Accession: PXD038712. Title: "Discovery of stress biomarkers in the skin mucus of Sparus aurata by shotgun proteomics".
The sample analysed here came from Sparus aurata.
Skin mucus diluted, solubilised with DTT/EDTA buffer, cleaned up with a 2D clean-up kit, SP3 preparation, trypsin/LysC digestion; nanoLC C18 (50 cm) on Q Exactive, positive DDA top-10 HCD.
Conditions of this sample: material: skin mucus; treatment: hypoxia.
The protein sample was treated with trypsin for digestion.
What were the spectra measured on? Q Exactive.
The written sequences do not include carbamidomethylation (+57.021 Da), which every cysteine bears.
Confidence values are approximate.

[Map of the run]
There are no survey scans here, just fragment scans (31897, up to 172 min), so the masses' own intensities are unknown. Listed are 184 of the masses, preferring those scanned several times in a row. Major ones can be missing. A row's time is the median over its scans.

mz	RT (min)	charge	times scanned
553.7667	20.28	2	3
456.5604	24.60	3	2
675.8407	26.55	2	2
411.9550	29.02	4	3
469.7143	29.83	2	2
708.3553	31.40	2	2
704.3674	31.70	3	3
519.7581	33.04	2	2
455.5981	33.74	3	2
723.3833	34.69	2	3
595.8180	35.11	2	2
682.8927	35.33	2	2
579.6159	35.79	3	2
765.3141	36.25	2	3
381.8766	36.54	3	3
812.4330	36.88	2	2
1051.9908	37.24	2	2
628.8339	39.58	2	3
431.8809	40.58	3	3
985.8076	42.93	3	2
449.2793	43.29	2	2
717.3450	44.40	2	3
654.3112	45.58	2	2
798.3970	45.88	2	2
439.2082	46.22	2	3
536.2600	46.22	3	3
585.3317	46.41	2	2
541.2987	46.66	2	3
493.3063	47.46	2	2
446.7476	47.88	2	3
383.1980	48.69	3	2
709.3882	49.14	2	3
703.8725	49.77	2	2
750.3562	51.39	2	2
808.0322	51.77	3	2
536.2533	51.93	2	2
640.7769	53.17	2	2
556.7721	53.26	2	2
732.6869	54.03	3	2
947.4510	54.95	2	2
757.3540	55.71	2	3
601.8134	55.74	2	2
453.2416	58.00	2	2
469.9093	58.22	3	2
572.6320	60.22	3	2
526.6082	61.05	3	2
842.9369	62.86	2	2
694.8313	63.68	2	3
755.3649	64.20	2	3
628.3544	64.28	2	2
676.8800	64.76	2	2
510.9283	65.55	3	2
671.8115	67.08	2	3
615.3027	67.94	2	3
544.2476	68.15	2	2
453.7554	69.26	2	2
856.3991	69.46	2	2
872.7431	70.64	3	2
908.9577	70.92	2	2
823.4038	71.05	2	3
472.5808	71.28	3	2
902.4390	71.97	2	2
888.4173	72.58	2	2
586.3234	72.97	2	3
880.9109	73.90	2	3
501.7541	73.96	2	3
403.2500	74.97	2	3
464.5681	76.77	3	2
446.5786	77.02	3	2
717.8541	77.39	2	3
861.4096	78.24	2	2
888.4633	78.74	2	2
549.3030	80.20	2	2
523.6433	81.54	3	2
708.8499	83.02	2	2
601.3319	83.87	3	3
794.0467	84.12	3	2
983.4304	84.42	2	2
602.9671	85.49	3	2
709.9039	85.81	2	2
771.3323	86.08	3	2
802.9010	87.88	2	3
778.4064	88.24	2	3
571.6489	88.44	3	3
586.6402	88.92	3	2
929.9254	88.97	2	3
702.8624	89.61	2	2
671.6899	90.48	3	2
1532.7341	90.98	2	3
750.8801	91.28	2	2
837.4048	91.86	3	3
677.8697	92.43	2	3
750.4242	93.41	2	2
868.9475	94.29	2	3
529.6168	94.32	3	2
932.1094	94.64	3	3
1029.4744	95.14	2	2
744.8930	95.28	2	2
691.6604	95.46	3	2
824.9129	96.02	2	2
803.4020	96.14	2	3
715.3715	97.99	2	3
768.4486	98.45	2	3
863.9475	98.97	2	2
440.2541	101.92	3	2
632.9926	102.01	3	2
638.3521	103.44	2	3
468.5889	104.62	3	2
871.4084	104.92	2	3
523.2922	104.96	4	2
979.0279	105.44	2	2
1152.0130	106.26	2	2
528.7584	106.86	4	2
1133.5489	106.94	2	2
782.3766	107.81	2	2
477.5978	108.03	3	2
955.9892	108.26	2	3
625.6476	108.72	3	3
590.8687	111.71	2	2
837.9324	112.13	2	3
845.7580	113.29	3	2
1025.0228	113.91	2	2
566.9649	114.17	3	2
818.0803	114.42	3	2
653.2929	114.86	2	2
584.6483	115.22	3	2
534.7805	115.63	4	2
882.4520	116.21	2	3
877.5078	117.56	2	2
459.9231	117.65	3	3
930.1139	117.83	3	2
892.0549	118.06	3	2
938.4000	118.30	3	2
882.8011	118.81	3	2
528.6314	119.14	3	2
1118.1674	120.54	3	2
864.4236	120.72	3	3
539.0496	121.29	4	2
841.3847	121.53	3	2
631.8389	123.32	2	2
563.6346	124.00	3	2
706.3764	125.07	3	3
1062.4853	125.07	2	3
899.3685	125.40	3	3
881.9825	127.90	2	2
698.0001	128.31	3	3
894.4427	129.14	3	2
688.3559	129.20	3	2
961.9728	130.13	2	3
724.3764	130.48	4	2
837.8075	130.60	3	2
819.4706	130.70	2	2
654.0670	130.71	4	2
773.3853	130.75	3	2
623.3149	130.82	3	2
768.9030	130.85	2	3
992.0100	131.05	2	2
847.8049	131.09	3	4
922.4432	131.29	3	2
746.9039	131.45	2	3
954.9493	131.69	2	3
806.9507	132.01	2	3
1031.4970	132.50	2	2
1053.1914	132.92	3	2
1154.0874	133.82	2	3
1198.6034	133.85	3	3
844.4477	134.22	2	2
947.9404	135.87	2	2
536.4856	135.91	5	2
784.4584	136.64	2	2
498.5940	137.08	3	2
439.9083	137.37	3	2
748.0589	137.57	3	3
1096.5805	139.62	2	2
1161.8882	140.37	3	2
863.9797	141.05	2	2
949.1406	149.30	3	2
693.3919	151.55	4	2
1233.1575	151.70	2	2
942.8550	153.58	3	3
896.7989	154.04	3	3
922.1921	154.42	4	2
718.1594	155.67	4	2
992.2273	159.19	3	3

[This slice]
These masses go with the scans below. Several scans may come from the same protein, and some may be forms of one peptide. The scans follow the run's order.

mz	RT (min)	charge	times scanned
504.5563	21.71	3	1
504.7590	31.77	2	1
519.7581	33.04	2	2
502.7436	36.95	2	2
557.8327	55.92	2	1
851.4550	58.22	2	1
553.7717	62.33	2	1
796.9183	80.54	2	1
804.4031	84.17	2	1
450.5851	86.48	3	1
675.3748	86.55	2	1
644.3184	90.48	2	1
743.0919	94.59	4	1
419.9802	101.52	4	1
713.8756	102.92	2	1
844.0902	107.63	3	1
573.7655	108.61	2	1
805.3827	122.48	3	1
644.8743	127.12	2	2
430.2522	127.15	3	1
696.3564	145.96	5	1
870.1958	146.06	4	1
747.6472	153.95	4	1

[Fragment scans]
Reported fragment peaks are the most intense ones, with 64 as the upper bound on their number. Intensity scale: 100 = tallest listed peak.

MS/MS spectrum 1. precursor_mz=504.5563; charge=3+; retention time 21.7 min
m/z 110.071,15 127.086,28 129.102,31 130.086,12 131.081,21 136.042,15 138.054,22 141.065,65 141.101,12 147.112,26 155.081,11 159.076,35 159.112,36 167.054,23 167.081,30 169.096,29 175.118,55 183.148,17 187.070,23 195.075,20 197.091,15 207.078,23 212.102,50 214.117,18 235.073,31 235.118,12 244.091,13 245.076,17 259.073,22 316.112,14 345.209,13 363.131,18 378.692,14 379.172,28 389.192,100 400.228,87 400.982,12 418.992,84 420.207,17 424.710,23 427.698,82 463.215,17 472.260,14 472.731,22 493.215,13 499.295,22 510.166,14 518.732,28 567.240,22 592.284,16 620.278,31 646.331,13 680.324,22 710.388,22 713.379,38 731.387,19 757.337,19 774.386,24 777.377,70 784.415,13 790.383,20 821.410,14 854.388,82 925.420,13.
Fragment assignments: 175.118 is y1; 620.278 is y5; 757.337 is y6; 379.172 is y6++; 854.388 is y7; 427.698 is y7++; 925.420 is y8; 463.215 is y8++; 214.117 is b2; 518.732 is y9-H2O++; 197.091 is b2-NH3; 316.112 is int. DEA; 110.071 is imm H
Best match: VNEDEAPHDCAVR
Match confidence: firm

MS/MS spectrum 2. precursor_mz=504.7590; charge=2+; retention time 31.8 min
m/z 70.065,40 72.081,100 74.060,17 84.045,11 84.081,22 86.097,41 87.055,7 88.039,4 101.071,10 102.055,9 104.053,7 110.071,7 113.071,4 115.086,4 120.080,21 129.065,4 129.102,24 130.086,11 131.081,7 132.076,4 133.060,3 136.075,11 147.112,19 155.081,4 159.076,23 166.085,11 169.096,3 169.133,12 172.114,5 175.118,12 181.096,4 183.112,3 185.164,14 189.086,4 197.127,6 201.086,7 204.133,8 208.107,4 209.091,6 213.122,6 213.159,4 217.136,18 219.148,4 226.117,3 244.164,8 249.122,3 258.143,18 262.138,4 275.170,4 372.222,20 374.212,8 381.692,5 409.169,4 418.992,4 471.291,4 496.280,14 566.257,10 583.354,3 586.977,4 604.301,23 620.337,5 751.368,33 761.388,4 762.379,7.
Fragment assignments: 175.118 is y1; 374.212 is y3; 604.301 is y5; 751.368 is y6; 159.076 is b2; 258.143 is b3; 74.060 is a1; 131.081 is a2; 72.081 is imm V; 84.045 is imm E-H2O; 101.071 is imm Q; 102.055 is imm E; 120.080 is imm F
Best match: TGVFTEAQR
Match confidence: firm

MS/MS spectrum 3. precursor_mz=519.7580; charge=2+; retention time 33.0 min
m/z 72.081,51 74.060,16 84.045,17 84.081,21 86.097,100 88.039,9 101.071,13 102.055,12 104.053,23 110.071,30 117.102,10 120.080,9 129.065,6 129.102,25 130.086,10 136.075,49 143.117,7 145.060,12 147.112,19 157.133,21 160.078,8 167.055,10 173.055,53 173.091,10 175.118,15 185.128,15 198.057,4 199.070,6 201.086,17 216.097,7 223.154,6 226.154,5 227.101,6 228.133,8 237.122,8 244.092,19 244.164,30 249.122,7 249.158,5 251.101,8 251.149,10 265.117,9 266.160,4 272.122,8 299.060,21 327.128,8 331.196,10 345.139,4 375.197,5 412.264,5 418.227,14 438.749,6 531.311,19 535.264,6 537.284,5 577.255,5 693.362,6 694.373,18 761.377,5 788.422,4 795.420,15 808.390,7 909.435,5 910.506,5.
Fragment assignments: 147.112 is y1; 244.164 is y2; 331.196 is y3; 418.227 is y4; 531.311 is y5; 266.160 is y5++; 694.373 is y6; 795.420 is y7; 173.055 is b2; 244.092 is b3; 345.139 is b4; 129.102 is y1-H2O; 130.086 is y1-NH3; 226.154 is y2-H2O; 327.128 is b4-H2O; 88.039 is a1; 145.060 is a2; 216.097 is a3; 101.071 is int. GA-CO; 129.065 is int. GA; 173.091 is int. AT; 237.122 is int. TY-CO; 265.117 is int. TY; 272.122 is int. SSP; 74.060 is imm T; 84.081 is imm K-NH3; 86.097 is imm L/I; 136.075 is imm Y
Best match: DGATYISSPK
Match confidence: firm

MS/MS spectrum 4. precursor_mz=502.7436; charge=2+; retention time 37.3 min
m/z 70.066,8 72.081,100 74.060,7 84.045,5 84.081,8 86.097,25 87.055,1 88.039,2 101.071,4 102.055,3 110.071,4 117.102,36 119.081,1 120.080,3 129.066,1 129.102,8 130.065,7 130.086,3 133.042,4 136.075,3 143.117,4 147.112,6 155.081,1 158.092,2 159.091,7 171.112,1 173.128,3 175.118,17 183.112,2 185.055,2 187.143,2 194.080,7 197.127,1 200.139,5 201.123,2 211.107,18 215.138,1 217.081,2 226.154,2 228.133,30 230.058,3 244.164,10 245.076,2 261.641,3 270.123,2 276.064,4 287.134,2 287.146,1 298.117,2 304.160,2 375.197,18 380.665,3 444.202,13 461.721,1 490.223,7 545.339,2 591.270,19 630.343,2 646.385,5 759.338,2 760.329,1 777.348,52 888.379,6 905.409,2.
Fragment assignments: 175.118 is y1; 304.160 is y2; 375.197 is y3; 490.223 is y4; 591.270 is y5; 777.348 is y6; 905.409 is y7; 228.133 is b2; 158.092 is y1-NH3; 287.134 is y2-NH3; 759.338 is y6-H2O; 760.329 is y6-NH3; 380.665 is y6-NH3++; 888.379 is y7-NH3; 444.202 is y7-H2O++; 211.107 is b2-NH3; 200.139 is a2; 217.081 is int. TD; 72.081 is imm V; 74.060 is imm T; 84.045 is imm E-H2O; 88.039 is imm D; 101.071 is imm Q; 102.055 is imm E; 159.091 is imm W
Best match: VQWTDAER
Match confidence: firm

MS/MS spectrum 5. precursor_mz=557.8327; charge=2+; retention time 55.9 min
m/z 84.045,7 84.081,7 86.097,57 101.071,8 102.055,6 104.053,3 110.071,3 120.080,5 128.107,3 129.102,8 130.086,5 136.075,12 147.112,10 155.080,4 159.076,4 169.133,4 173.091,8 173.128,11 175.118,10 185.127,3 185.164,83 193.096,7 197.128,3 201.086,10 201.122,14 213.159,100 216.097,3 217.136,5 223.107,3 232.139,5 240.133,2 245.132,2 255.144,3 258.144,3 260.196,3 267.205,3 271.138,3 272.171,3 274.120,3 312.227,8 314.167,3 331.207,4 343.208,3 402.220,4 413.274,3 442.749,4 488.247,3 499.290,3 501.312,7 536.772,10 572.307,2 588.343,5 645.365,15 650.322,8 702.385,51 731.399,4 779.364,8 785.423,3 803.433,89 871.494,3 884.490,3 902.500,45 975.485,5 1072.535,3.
Fragment assignments: 175.118 is y1; 232.139 is y2; 331.207 is y3; 501.312 is y5; 588.343 is y6; 645.365 is y7; 702.385 is y8; 803.433 is y9; 402.220 is y9++; 902.500 is y10; 213.159 is b2; 312.227 is b3; 413.274 is b4; 785.423 is y9-H2O; 884.490 is y10-H2O; 442.749 is y10-H2O++; 499.290 is y11-H2O++; 185.164 is a2; 159.076 is int. TG; 173.128 is int. VT-CO; 201.122 is int. VT; 216.097 is int. TGG; 240.133 is int. VTG-H2O; 258.144 is int. VTG; 86.097 is imm L/I
Best match: VLVTGGSGLVGR
Match confidence: firm

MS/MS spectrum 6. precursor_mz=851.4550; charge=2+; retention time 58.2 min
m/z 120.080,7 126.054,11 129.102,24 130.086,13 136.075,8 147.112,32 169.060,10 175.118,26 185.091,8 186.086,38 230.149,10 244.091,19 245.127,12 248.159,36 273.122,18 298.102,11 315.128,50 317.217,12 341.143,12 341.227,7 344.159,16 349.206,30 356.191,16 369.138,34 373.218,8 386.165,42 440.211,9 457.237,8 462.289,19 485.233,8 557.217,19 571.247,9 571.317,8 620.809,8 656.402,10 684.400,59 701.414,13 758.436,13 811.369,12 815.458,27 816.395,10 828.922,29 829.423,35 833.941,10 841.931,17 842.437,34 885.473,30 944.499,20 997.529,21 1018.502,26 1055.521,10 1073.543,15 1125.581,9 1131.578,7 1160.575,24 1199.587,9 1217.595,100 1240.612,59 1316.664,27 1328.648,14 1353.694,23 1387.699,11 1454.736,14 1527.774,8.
Fragment assignments: 147.112 is y1; 248.159 is y2; 349.206 is y3; 462.289 is y4; 1018.502 is y9; 1131.578 is y10; 341.227 is b3; 571.317 is b5; 684.400 is b6; 997.529 is b9; 1125.581 is b10; 1240.612 is b11; 620.809 is b11++; 1353.694 is b12; 1454.736 is b13; 129.102 is y1-H2O; 130.086 is y1-NH3; 230.149 is y2-H2O; 656.402 is a6; 842.437 is precursor-H2O++; 557.217 is int. PSEQD
Best match: ALRETLPSEQDLTTK
Match confidence: firm

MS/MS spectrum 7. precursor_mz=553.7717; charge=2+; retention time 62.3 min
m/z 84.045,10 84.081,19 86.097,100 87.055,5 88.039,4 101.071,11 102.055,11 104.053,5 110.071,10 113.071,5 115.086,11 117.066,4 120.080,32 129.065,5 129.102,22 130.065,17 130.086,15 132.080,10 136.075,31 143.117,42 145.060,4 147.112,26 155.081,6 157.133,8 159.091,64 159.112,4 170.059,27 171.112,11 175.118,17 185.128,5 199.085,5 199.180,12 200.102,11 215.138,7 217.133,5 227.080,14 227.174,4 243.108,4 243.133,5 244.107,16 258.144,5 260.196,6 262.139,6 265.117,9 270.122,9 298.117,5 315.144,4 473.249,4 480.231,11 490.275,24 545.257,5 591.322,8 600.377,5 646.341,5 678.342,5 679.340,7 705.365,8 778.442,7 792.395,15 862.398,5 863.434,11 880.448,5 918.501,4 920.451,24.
Fragment assignments: 175.118 is y1; 490.275 is y4; 591.322 is y5; 705.365 is y6; 792.395 is y7; 863.434 is y8; 920.451 is y9; 244.107 is b2; 315.144 is b3; 473.249 is y4-NH3; 545.257 is precursor-NH3++; 87.055 is imm N; 120.080 is imm F; 159.091 is imm W
Best match: WGASNTPFAR
Match confidence: firm

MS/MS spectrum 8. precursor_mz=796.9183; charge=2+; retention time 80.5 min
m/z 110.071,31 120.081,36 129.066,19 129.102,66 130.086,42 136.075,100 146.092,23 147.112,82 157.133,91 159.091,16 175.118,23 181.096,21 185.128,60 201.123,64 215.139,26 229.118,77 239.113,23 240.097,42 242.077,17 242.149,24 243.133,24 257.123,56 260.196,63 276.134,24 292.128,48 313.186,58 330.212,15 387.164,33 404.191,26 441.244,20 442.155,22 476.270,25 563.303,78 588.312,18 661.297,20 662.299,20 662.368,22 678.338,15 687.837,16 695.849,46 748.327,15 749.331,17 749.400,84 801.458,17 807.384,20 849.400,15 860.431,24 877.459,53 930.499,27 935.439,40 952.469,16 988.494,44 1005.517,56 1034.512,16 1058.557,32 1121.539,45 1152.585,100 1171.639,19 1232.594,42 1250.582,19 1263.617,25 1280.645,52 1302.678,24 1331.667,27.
Fragment assignments: 147.112 is y1; 260.196 is y2; 476.270 is y4; 563.303 is y5; 662.368 is y6; 749.400 is y7; 877.459 is y8; 1005.517 is y9; 1152.585 is y10; 1280.645 is y11; 185.128 is b2; 313.186 is b3; 441.244 is b4; 588.312 is b5; 129.102 is y1-H2O; 130.086 is y1-NH3; 860.431 is y8-NH3; 988.494 is y9-NH3; 1263.617 is y11-NH3; 695.849 is y12-H2O++; 157.133 is a2; 215.139 is int. EL-CO; 242.149 is int. LQ; 243.133 is int. EL; 257.123 is int. QQ; 276.134 is int. QF; 404.191 is int. QQF; 120.081 is imm F
Best match: ALQQFQQSVSSELK
Match confidence: firm

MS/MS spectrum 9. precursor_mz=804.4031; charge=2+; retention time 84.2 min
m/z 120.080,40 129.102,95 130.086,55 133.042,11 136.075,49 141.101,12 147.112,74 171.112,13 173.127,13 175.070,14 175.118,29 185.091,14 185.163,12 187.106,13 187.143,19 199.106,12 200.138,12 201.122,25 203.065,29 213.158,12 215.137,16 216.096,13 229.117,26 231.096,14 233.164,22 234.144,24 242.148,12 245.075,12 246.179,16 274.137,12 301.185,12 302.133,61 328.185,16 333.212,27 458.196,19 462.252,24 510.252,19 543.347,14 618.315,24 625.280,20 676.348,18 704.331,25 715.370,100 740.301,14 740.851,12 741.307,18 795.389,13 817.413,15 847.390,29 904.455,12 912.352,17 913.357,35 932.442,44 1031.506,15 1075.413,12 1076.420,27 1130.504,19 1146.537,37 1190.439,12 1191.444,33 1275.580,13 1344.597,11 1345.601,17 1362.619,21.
Fragment assignments: 147.112 is y1; 246.179 is y2; 333.212 is y3; 462.252 is y4; 676.348 is y6; 904.455 is y8; 458.196 is b4; 704.331 is b6; 817.413 is b7; 932.442 is b8; 1031.506 is b9; 1146.537 is b10; 1275.580 is b11; 1362.619 is b12; 129.102 is y1-H2O; 130.086 is y1-NH3; 1344.597 is b12-H2O; 795.389 is precursor-H2O++; 328.185 is int. VLD; 120.080 is imm F; 1345.601 is b12-H2O M+1
Best match: GREDFVLDVDESVK
Match confidence: firm

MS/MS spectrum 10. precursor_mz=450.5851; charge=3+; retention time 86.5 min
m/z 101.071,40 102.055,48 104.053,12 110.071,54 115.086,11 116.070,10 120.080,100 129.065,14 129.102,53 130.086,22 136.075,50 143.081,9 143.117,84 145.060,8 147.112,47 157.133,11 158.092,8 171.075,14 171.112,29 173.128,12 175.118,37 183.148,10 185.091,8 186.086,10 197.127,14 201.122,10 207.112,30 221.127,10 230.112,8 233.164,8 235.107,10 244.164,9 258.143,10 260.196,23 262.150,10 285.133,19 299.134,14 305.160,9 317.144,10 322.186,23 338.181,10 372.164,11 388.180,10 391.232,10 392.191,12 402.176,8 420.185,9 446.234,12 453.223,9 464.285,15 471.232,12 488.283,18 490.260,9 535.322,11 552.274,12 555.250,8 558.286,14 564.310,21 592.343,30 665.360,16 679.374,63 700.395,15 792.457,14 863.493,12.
Fragment assignments: 147.112 is y1; 260.196 is y2; 464.285 is y4; 535.322 is y5; 592.343 is y6; 679.374 is y7; 792.457 is y8; 863.493 is y9; 171.112 is b2; 258.143 is b3; 558.286 is b6; 129.102 is y1-H2O; 130.086 is y1-NH3; 143.117 is a2; 186.086 is int. GAG; 299.134 is int. STQ-H2O; 317.144 is int. STQ; 388.180 is int. STQA; 101.071 is imm Q; 120.080 is imm F
Best match: AVSTQALSGAGFLK
Match confidence: firm

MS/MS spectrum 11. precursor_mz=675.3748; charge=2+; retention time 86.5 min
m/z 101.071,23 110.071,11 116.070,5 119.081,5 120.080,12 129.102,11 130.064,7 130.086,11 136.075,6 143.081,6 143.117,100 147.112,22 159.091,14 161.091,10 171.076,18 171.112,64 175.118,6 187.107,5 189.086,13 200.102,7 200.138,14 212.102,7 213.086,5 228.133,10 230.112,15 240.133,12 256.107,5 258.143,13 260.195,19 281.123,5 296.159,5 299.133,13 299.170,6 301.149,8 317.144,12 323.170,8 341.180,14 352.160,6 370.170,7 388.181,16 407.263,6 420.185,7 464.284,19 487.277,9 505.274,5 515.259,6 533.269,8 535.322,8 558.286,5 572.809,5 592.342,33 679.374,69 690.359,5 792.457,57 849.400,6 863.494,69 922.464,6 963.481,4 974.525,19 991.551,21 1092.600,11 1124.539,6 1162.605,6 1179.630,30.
The same neutral mass as scan 10, at another charge and at about the same time. The peaks in common include that scan's y1, y2, y4, y5, y6, y7, y8 and y9.
Fragment assignments: 147.112 is y1; 260.195 is y2; 407.263 is y3; 464.284 is y4; 535.322 is y5; 592.342 is y6; 679.374 is y7; 792.457 is y8; 863.494 is y9; 991.551 is y10; 1092.600 is y11; 1179.630 is y12; 171.112 is b2; 258.143 is b3; 558.286 is b6; 129.102 is y1-H2O; 130.086 is y1-NH3; 974.525 is y10-NH3; 487.277 is y10-H2O++; 1162.605 is y12-NH3; 240.133 is b3-H2O; 341.180 is b4-H2O; 143.117 is a2; 161.091 is int. ST-CO; 171.076 is int. ST-H2O; 187.107 is int. VS; 189.086 is int. ST; 200.102 is int. QA; 212.102 is int. TQ-H2O; 230.112 is int. TQ; 299.133 is int. STQ-H2O; 301.149 is int. TQA; 317.144 is int. STQ; 388.181 is int. STQA; 101.071 is imm Q; 120.080 is imm F
Best match: AVSTQALSGAGFLK
Match confidence: firm

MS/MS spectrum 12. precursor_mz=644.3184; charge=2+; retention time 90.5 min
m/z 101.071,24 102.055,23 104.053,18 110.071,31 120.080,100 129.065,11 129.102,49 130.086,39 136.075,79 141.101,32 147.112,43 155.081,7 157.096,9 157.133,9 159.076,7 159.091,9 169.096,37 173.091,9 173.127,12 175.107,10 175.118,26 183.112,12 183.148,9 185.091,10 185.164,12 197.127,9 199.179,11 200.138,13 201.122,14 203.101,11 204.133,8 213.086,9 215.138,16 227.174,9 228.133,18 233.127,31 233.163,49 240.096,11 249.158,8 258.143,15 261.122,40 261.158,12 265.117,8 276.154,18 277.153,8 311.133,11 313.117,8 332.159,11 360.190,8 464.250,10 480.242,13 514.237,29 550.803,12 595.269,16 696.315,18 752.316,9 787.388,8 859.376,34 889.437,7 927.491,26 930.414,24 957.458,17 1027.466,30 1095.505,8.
Fragment assignments: 147.112 is y1; 276.154 is y2; 595.269 is y5; 696.315 is y6; 859.376 is y7; 930.414 is y8; 1027.466 is y9; 514.237 is y9++; 261.158 is b2; 129.102 is y1-H2O; 130.086 is y1-NH3; 258.143 is y2-H2O; 233.163 is a2; 141.101 is int. PA-CO; 159.076 is int. TG; 169.096 is int. PA; 265.117 is int. YT; 332.159 is int. PAY; 102.055 is imm E; 120.080 is imm F; 136.075 is imm Y
Best match: FLPAYTGFDEK
Match confidence: firm

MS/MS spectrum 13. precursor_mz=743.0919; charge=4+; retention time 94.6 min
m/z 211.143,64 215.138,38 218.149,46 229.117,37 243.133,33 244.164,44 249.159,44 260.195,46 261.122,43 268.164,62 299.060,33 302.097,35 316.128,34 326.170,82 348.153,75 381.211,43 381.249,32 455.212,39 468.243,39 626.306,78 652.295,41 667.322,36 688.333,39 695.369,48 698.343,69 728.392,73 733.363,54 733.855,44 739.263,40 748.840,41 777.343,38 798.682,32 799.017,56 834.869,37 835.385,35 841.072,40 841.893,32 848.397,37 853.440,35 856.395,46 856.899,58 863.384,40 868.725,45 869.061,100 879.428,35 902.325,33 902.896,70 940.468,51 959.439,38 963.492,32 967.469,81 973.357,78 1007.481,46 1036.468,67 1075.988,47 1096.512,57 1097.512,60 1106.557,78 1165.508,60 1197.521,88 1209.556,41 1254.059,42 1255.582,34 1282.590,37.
Fragment assignments: 218.149 is y2; 381.211 is y3; 468.243 is y4; 688.333 is y6; 835.385 is y7; 1036.468 is y9; 1165.508 is y10; 748.840 is y13++; 777.343 is y14++; 902.896 is y16++; 959.439 is y17++; 1197.521 is y21++; 798.682 is y21+++; 1254.059 is y22++; 868.725 is y23+++; 348.153 is b3-H2O; 326.170 is int. PID; 455.212 is int. PIDE; 799.017 is y21+++ M+1; 869.061 is y23+++ M+1
Best match: TTYPIDETMIHNGPPHESNFGYSYAK
Match confidence: firm

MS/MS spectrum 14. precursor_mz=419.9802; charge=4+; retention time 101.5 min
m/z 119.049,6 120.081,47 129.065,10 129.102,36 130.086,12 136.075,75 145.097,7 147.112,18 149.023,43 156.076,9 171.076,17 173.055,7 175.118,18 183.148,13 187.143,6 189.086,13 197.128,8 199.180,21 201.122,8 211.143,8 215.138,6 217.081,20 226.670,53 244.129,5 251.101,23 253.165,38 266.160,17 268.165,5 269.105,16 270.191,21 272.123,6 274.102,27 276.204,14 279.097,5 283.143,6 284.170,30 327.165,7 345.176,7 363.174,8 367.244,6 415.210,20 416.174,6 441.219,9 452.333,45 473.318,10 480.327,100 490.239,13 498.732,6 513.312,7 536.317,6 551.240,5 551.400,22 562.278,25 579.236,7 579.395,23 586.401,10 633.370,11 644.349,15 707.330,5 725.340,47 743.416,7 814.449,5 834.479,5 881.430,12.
Fragment assignments: 147.112 is y1; 284.170 is y2; 415.210 is y3; 562.278 is y4; 725.340 is y5; 363.174 is y5++; 881.430 is y7; 441.219 is y7++; 498.732 is y8++; 270.191 is b2; 367.244 is b3; 480.327 is b4; 579.395 is b5; 129.102 is y1-H2O; 130.086 is y1-NH3; 266.160 is y2-H2O; 253.165 is b2-NH3; 175.118 is b3-H2O++; 834.479 is b8-H2O; 452.333 is a4; 551.400 is a5; 173.055 is int. DG; 183.148 is int. PL-CO; 189.086 is int. TD-CO; 201.122 is int. VT; 211.143 is int. PL; 217.081 is int. TD; 269.105 is int. MH; 272.123 is int. DGV; 274.102 is int. TDG; 416.174 is int. FMH; 579.236 is int. YFMH; 120.081 is imm F; 136.075 is imm Y
Best match: LRPLVTDGVYFMHK picked at isotope +1
Match confidence: good

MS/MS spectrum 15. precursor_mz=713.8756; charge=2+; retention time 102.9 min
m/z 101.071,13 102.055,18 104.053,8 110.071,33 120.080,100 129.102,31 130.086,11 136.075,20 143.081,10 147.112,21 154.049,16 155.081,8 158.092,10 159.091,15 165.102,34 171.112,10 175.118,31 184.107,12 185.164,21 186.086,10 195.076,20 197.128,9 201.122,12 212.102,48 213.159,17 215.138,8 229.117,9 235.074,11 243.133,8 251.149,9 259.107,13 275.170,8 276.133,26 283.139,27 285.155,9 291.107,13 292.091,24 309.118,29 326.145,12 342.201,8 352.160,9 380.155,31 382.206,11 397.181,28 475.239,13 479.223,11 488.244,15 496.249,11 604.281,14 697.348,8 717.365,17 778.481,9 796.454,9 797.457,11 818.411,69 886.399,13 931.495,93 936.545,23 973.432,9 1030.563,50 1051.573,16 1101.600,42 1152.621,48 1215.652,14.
Fragment assignments: 175.118 is y1; 475.239 is y3; 604.281 is y4; 717.365 is y5; 818.411 is y6; 931.495 is y7; 1030.563 is y8; 1101.600 is y9; 1215.652 is y10; 212.102 is b2; 326.145 is b3; 397.181 is b4; 496.249 is b5; 158.092 is y1-NH3; 195.076 is b2-NH3; 309.118 is b3-NH3; 380.155 is b4-NH3; 479.223 is b5-NH3; 184.107 is a2; 171.112 is int. AV; 186.086 is int. NA; 197.128 is int. IT-H2O; 215.138 is int. IT; 243.133 is int. LE; 283.139 is int. PNA; 285.155 is int. NAV; 382.206 is int. PNAV; 102.055 is imm E; 159.091 is imm W
Best match: NPNAVITLENWR
Match confidence: firm
Probable second peptide in the scan: VIEISPWDPESR (2+), giving 213.159 is b2; 342.201 is b3; 488.244 is y4; 886.399 is y7; 973.432 is y8

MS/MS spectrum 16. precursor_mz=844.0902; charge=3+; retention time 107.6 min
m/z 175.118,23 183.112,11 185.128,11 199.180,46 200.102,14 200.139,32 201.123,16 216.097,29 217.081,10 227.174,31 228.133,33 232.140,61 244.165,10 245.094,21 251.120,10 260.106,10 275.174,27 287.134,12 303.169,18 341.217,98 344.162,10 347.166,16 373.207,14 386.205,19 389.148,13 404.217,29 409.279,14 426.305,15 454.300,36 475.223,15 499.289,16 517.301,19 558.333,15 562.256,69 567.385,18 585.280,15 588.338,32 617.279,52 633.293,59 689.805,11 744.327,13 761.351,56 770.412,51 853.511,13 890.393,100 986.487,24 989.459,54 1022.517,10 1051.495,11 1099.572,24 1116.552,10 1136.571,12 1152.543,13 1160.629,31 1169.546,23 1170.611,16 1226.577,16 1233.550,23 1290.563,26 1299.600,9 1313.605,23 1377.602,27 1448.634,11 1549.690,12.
Fragment assignments: 175.118 is y1; 232.140 is y2; 347.166 is y3; 475.223 is y4; 562.256 is y5; 633.293 is y6; 761.351 is y7; 890.393 is y8; 989.459 is y9; 1233.550 is y11; 617.279 is y11++; 1290.563 is y12; 1377.602 is y13; 1448.634 is y14; 1549.690 is y15; 1152.543 is y22++; 227.174 is b2; 341.217 is b3; 454.300 is b4; 567.385 is b5; 853.511 is b8; 744.327 is y7-NH3; 1169.546 is y11-CH4SO; 585.280 is y11-CH4SO++; 1226.577 is y12-CH4SO; 1313.605 is y13-CH4SO; 199.180 is a2; 426.305 is a4; 183.112 is int. LS-H2O; 200.102 is int. QA; 200.139 is int. LN-CO; 201.123 is int. LS; 216.097 is int. SQ; 228.133 is int. LN; 245.094 is int. PM(+15.99); 287.134 is int. SQA; 344.162 is int. PM(+15.99)V; 389.148 is int. SGPM(+15.99)
Best match: LLNLLSQAQTASGPM(+15.99)VEQASQDGR
Match confidence: firm

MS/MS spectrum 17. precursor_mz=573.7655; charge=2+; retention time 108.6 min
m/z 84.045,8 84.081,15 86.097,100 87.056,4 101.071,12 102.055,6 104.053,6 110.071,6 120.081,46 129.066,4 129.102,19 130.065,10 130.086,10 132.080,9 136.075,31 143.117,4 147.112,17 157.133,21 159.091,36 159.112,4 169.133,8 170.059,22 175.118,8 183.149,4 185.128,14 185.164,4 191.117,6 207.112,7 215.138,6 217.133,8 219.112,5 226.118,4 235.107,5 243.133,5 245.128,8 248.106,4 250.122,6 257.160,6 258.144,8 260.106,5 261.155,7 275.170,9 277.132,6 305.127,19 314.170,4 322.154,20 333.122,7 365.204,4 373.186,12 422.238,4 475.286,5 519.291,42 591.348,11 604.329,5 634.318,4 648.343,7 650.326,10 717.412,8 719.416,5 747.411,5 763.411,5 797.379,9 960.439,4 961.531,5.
Fragment assignments: 147.112 is y1; 275.170 is y2; 422.238 is y3; 519.291 is y4; 634.318 is y5; 797.379 is y6; 960.439 is y7; 129.102 is y1-H2O; 130.086 is y1-NH3; 257.160 is y2-H2O; 258.144 is y2-NH3; 322.154 is a2; 373.186 is int. PFQ; 84.045 is imm Q-NH3; 84.081 is imm K-NH3; 101.071 is imm Q; 120.081 is imm F; 136.075 is imm Y; 159.091 is imm W
Best match: WYYDPFQK
Match confidence: firm

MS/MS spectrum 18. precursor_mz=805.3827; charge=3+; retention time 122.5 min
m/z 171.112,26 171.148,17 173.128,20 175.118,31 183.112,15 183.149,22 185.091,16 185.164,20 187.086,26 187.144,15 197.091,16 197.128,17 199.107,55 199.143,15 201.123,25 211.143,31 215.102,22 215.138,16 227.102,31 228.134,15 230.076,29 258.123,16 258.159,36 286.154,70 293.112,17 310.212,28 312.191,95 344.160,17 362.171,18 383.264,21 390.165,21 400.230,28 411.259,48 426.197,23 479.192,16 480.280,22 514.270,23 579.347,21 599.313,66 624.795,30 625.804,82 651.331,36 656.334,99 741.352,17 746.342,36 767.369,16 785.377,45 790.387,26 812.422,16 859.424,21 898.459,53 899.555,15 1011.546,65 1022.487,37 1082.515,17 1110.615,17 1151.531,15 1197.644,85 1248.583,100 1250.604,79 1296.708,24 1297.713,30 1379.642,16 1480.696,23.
Fragment assignments: 175.118 is y1; 400.230 is y4; 514.270 is y5; 651.331 is y6; 1082.515 is y10; 1250.604 is y12; 625.804 is y12++; 1379.642 is y13; 1480.696 is y14; 790.387 is y15++; 286.154 is b2; 258.159 is a2; 479.192 is int. WYE
Best match: VWYEWAVTEPACSAIHNPAGR
Match confidence: firm
Probable second peptide in the scan: TPLVSVLLEGPPNSGK (2+), giving 199.107 is b2; 312.191 is b3; 411.259 is b4; 599.313 is y6; 656.334 is y7; 785.377 is y8; 898.459 is y9; 1011.546 is y10; 1110.615 is y11; 1197.644 is y12; 1296.708 is y13

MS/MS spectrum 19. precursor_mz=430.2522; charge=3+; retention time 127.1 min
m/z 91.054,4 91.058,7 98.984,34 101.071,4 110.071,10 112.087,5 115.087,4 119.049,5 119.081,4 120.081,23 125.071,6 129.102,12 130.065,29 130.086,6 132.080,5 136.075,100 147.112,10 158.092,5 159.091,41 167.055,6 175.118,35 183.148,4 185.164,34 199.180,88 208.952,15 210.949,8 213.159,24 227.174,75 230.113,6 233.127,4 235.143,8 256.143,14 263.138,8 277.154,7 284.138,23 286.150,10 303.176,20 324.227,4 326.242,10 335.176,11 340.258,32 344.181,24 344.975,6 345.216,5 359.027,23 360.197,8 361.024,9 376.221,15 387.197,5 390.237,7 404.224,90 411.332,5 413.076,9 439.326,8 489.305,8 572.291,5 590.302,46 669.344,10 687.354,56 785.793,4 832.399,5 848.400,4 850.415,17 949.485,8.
Fragment assignments: 175.118 is y1; 303.176 is y2; 404.224 is y3; 590.302 is y4; 687.354 is y5; 344.181 is y5++; 850.415 is y6; 949.485 is y7; 227.174 is b2; 340.258 is b3; 439.326 is b4; 158.092 is y1-NH3; 286.150 is y2-NH3; 387.197 is y3-NH3; 572.291 is y4-H2O; 669.344 is y5-H2O; 335.176 is y5-H2O++; 832.399 is y6-H2O; 199.180 is a2; 411.332 is a4; 185.164 is int. IV-CO; 213.159 is int. IV; 230.113 is int. TQ; 235.143 is int. VY-CO; 256.143 is int. PW-CO; 263.138 is int. VY; 284.138 is int. PW; 326.242 is int. LIV; 376.221 is int. IVY; 489.305 is int. LIVY; 101.071 is imm Q; 112.087 is imm R-NH3; 136.075 is imm Y; 159.091 is imm W
Best match: LLIVYPWTQR
Match confidence: firm

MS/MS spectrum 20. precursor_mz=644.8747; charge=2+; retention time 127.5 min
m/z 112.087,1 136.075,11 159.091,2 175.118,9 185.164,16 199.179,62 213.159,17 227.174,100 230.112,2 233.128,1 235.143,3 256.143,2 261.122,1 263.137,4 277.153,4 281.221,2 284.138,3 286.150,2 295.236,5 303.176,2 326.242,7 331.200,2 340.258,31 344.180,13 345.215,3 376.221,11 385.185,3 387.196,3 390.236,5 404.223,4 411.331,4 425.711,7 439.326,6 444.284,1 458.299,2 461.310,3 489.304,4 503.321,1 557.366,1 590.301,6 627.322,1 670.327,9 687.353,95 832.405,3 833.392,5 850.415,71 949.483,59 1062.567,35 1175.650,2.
Same neutral mass as scan 19, at another charge and at about the same time. Shared peaks include that scan's y1, y2, y3, y4, y5, y5++, y6 and y7.
Fragment assignments: 175.118 is y1; 303.176 is y2; 404.223 is y3; 590.301 is y4; 687.353 is y5; 344.180 is y5++; 850.415 is y6; 425.711 is y6++; 949.483 is y7; 1062.567 is y8; 1175.650 is y9; 227.174 is b2; 340.258 is b3; 439.326 is b4; 286.150 is y2-NH3; 387.196 is y3-NH3; 670.327 is y5-NH3; 832.405 is y6-H2O; 833.392 is y6-NH3; 199.179 is a2; 411.331 is a4; 185.164 is int. IV-CO; 213.159 is int. IV; 230.112 is int. TQ; 233.128 is int. YP-CO; 235.143 is int. VY-CO; 256.143 is int. PW-CO; 261.122 is int. YP; 263.137 is int. VY; 284.138 is int. PW; 326.242 is int. LIV; 376.221 is int. IVY; 385.185 is int. PWT; 489.304 is int. LIVY; 112.087 is imm R-NH3; 136.075 is imm Y; 159.091 is imm W
Best match: LLIVYPWTQR
Match confidence: firm

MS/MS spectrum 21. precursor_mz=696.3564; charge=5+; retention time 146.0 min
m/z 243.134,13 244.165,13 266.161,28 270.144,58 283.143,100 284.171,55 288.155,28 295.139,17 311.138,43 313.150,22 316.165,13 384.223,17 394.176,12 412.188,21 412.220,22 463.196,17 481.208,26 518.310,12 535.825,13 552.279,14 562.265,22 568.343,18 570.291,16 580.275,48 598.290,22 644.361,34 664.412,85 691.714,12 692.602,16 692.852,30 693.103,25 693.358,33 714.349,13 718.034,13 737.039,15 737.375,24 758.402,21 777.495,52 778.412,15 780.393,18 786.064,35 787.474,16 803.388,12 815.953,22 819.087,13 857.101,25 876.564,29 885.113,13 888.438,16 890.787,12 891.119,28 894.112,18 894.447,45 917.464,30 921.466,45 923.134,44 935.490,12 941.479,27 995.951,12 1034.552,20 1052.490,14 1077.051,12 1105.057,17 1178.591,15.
Fragment assignments: 284.171 is y2; 664.412 is y6; 777.495 is y7; 876.564 is y8; 535.825 is y10++; 718.034 is y19+++; 1105.057 is y20++; 737.039 is y20+++; 1178.591 is y21++; 786.064 is y21+++; 819.087 is y22+++; 857.101 is y23+++; 890.787 is y24+++; 923.134 is y25+++; 311.138 is b2; 412.188 is b3; 598.290 is b5; 266.161 is y2-H2O; 394.176 is b3-H2O; 481.208 is b4-H2O; 580.275 is b5-H2O; 693.358 is b6-H2O; 283.143 is a2; 570.291 is a5; 243.134 is int. IE; 270.144 is int. TSV-H2O; 288.155 is int. TSV; 295.139 is int. PTN-H2O; 313.150 is int. PTN; 412.220 is int. PTNV; 518.310 is int. PGLIH; 737.375 is y20+++ M+1; 891.119 is y24+++ M+1
Best match: FYTSVIPTNVFGPHDNFNIEDGHVLPGLIHK
Match confidence: firm

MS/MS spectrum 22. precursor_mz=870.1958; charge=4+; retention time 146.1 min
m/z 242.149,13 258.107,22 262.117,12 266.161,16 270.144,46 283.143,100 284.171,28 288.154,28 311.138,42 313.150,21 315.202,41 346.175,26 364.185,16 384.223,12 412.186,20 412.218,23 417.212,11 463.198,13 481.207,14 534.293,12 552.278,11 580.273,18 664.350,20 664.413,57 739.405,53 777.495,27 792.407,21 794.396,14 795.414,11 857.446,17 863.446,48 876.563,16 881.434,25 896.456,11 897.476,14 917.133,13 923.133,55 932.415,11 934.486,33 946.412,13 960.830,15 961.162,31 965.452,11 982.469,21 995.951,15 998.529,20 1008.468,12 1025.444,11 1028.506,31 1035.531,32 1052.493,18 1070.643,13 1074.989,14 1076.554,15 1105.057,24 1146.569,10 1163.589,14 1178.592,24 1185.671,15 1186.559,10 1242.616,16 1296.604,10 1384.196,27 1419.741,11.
Same neutral mass as scan 21, at another charge and at about the same time. Recurring here: scan 21's b3, y2, y6, y7, y8, y20++, y21++ and y25+++.
Fragment assignments: 284.171 is y2; 664.413 is y6; 777.495 is y7; 876.563 is y8; 1070.643 is y10; 1185.671 is y11; 1076.554 is y19++; 1105.057 is y20++; 1178.592 is y21++; 1384.196 is y25++; 923.133 is y25+++; 960.830 is y26+++; 311.138 is b2; 412.186 is b3; 266.161 is y2-H2O; 481.207 is b4-H2O; 580.273 is b5-H2O; 283.143 is a2; 270.144 is int. TSV-H2O; 288.154 is int. TSV; 313.150 is int. PTN; 412.218 is int. PTNV; 961.162 is y26+++ M+1
Best match: FYTSVIPTNVFGPHDNFNIEDGHVLPGLIHK
Match confidence: good

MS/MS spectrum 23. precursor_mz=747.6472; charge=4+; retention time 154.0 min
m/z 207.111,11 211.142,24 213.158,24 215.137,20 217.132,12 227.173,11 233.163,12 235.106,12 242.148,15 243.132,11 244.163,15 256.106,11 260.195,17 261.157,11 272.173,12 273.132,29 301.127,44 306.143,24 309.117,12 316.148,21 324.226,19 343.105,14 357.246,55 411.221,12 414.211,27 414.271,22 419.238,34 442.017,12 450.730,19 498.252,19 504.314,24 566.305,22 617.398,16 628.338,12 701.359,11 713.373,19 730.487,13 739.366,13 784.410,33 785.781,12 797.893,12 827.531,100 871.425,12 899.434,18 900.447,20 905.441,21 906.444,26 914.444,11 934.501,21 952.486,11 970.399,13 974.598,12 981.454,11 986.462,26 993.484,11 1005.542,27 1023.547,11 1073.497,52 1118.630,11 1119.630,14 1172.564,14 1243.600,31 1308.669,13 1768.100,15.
Fragment assignments: 260.195 is y2; 357.246 is y3; 504.314 is y4; 617.398 is y5; 730.487 is y6; 827.531 is y7; 414.271 is y7++; 974.598 is y8; 952.486 is y16++; 316.148 is b3; 1308.669 is b12; 914.444 is b17++; 411.221 is b4-H2O; 498.252 is b5-H2O; 419.238 is b8-NH3++; 905.441 is b17-H2O++; 324.226 is int. PIL
Best match: DVTLSIKPETHSPGMFSWFPILFPLK
Match confidence: good

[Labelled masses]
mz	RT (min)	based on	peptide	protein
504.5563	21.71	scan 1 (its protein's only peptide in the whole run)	VNEDEAPHDCAVR	DCP2 (rests on one peptide)
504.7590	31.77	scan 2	TGVFTEAQR	a variant or close relative of Eosinophil peroxidase-like (A0A671V1D3)
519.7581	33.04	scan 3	DGATYISSPK	spint1a
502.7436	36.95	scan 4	VQWTDAER	HBE1
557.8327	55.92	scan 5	VLVTGGSGLVGR	GFUS
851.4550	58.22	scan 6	ALRETLPSEQDLTTK	PSMA1
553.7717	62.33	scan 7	WGASNTPFAR	a variant or close relative of Eosinophil peroxidase-like (A0A671V1D3)
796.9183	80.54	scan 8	ALQQFQQSVSSELK	ESRP2
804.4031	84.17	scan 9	GREDFVLDVDESVK	spint1a
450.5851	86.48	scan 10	AVSTQALSGAGFLK	SNX1
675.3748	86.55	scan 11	AVSTQALSGAGFLK	SNX1
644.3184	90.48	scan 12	FLPAYTGFDEK	Eosinophil peroxidase-like (A0A671V1D3)
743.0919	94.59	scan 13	TTYPIDETMIHNGPPHESNFGYSYAK	GFUS
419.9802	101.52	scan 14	LRPLVTDGVYFMHK picked at isotope +1	adssl
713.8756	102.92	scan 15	NPNAVITLENWR	PRMT5
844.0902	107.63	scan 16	LLNLLSQAQTASGPM(+15.99)VEQASQDGR	apoa2
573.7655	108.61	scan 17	WYYDPFQK	spint1a
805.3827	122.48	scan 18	VWYEWAVTEPACSAIHNPAGR	PRMT5
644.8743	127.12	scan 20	LLIVYPWTQR	HBE1
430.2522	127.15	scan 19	LLIVYPWTQR	HBE1
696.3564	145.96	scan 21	FYTSVIPTNVFGPHDNFNIEDGHVLPGLIHK	GFUS
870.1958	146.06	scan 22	FYTSVIPTNVFGPHDNFNIEDGHVLPGLIHK	GFUS
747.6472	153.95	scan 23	DVTLSIKPETHSPGMFSWFPILFPLK	PRMT5

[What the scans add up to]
- Scans 2, 7 and 12: 3 peptides of Eosinophil peroxidase-like (LOC115581872, A0A671V1D3) or of its close relatives.
- Scans 3, 9 and 17: 3 peptides of Serine peptidase inhibitor, Kunitz type 1 a (spint1a, A0A671XD07). These scans cover residues 40-63 and 389-396 of its 509 residues.
- Scans 4, 19 and 20: 2 peptides of Ba1 globin, like (HBE1, A0A671UM87). These scans cover residues 2-9 and 32-41 of its 148 residues.
- Scans 5, 13, 21 and 22: 3 peptides of GDP-L-fucose synthase (GFUS, A0A671VU79). These scans cover residues 26-37, 139-164 and 181-211 of its 338 residues.
- Scans 15, 18 and 23: 3 peptides of Protein arginine N-methyltransferase 5 (PRMT5, A0A671X2I3). These scans cover residues 390-401, 556-581 and 605-625 of its 631 residues.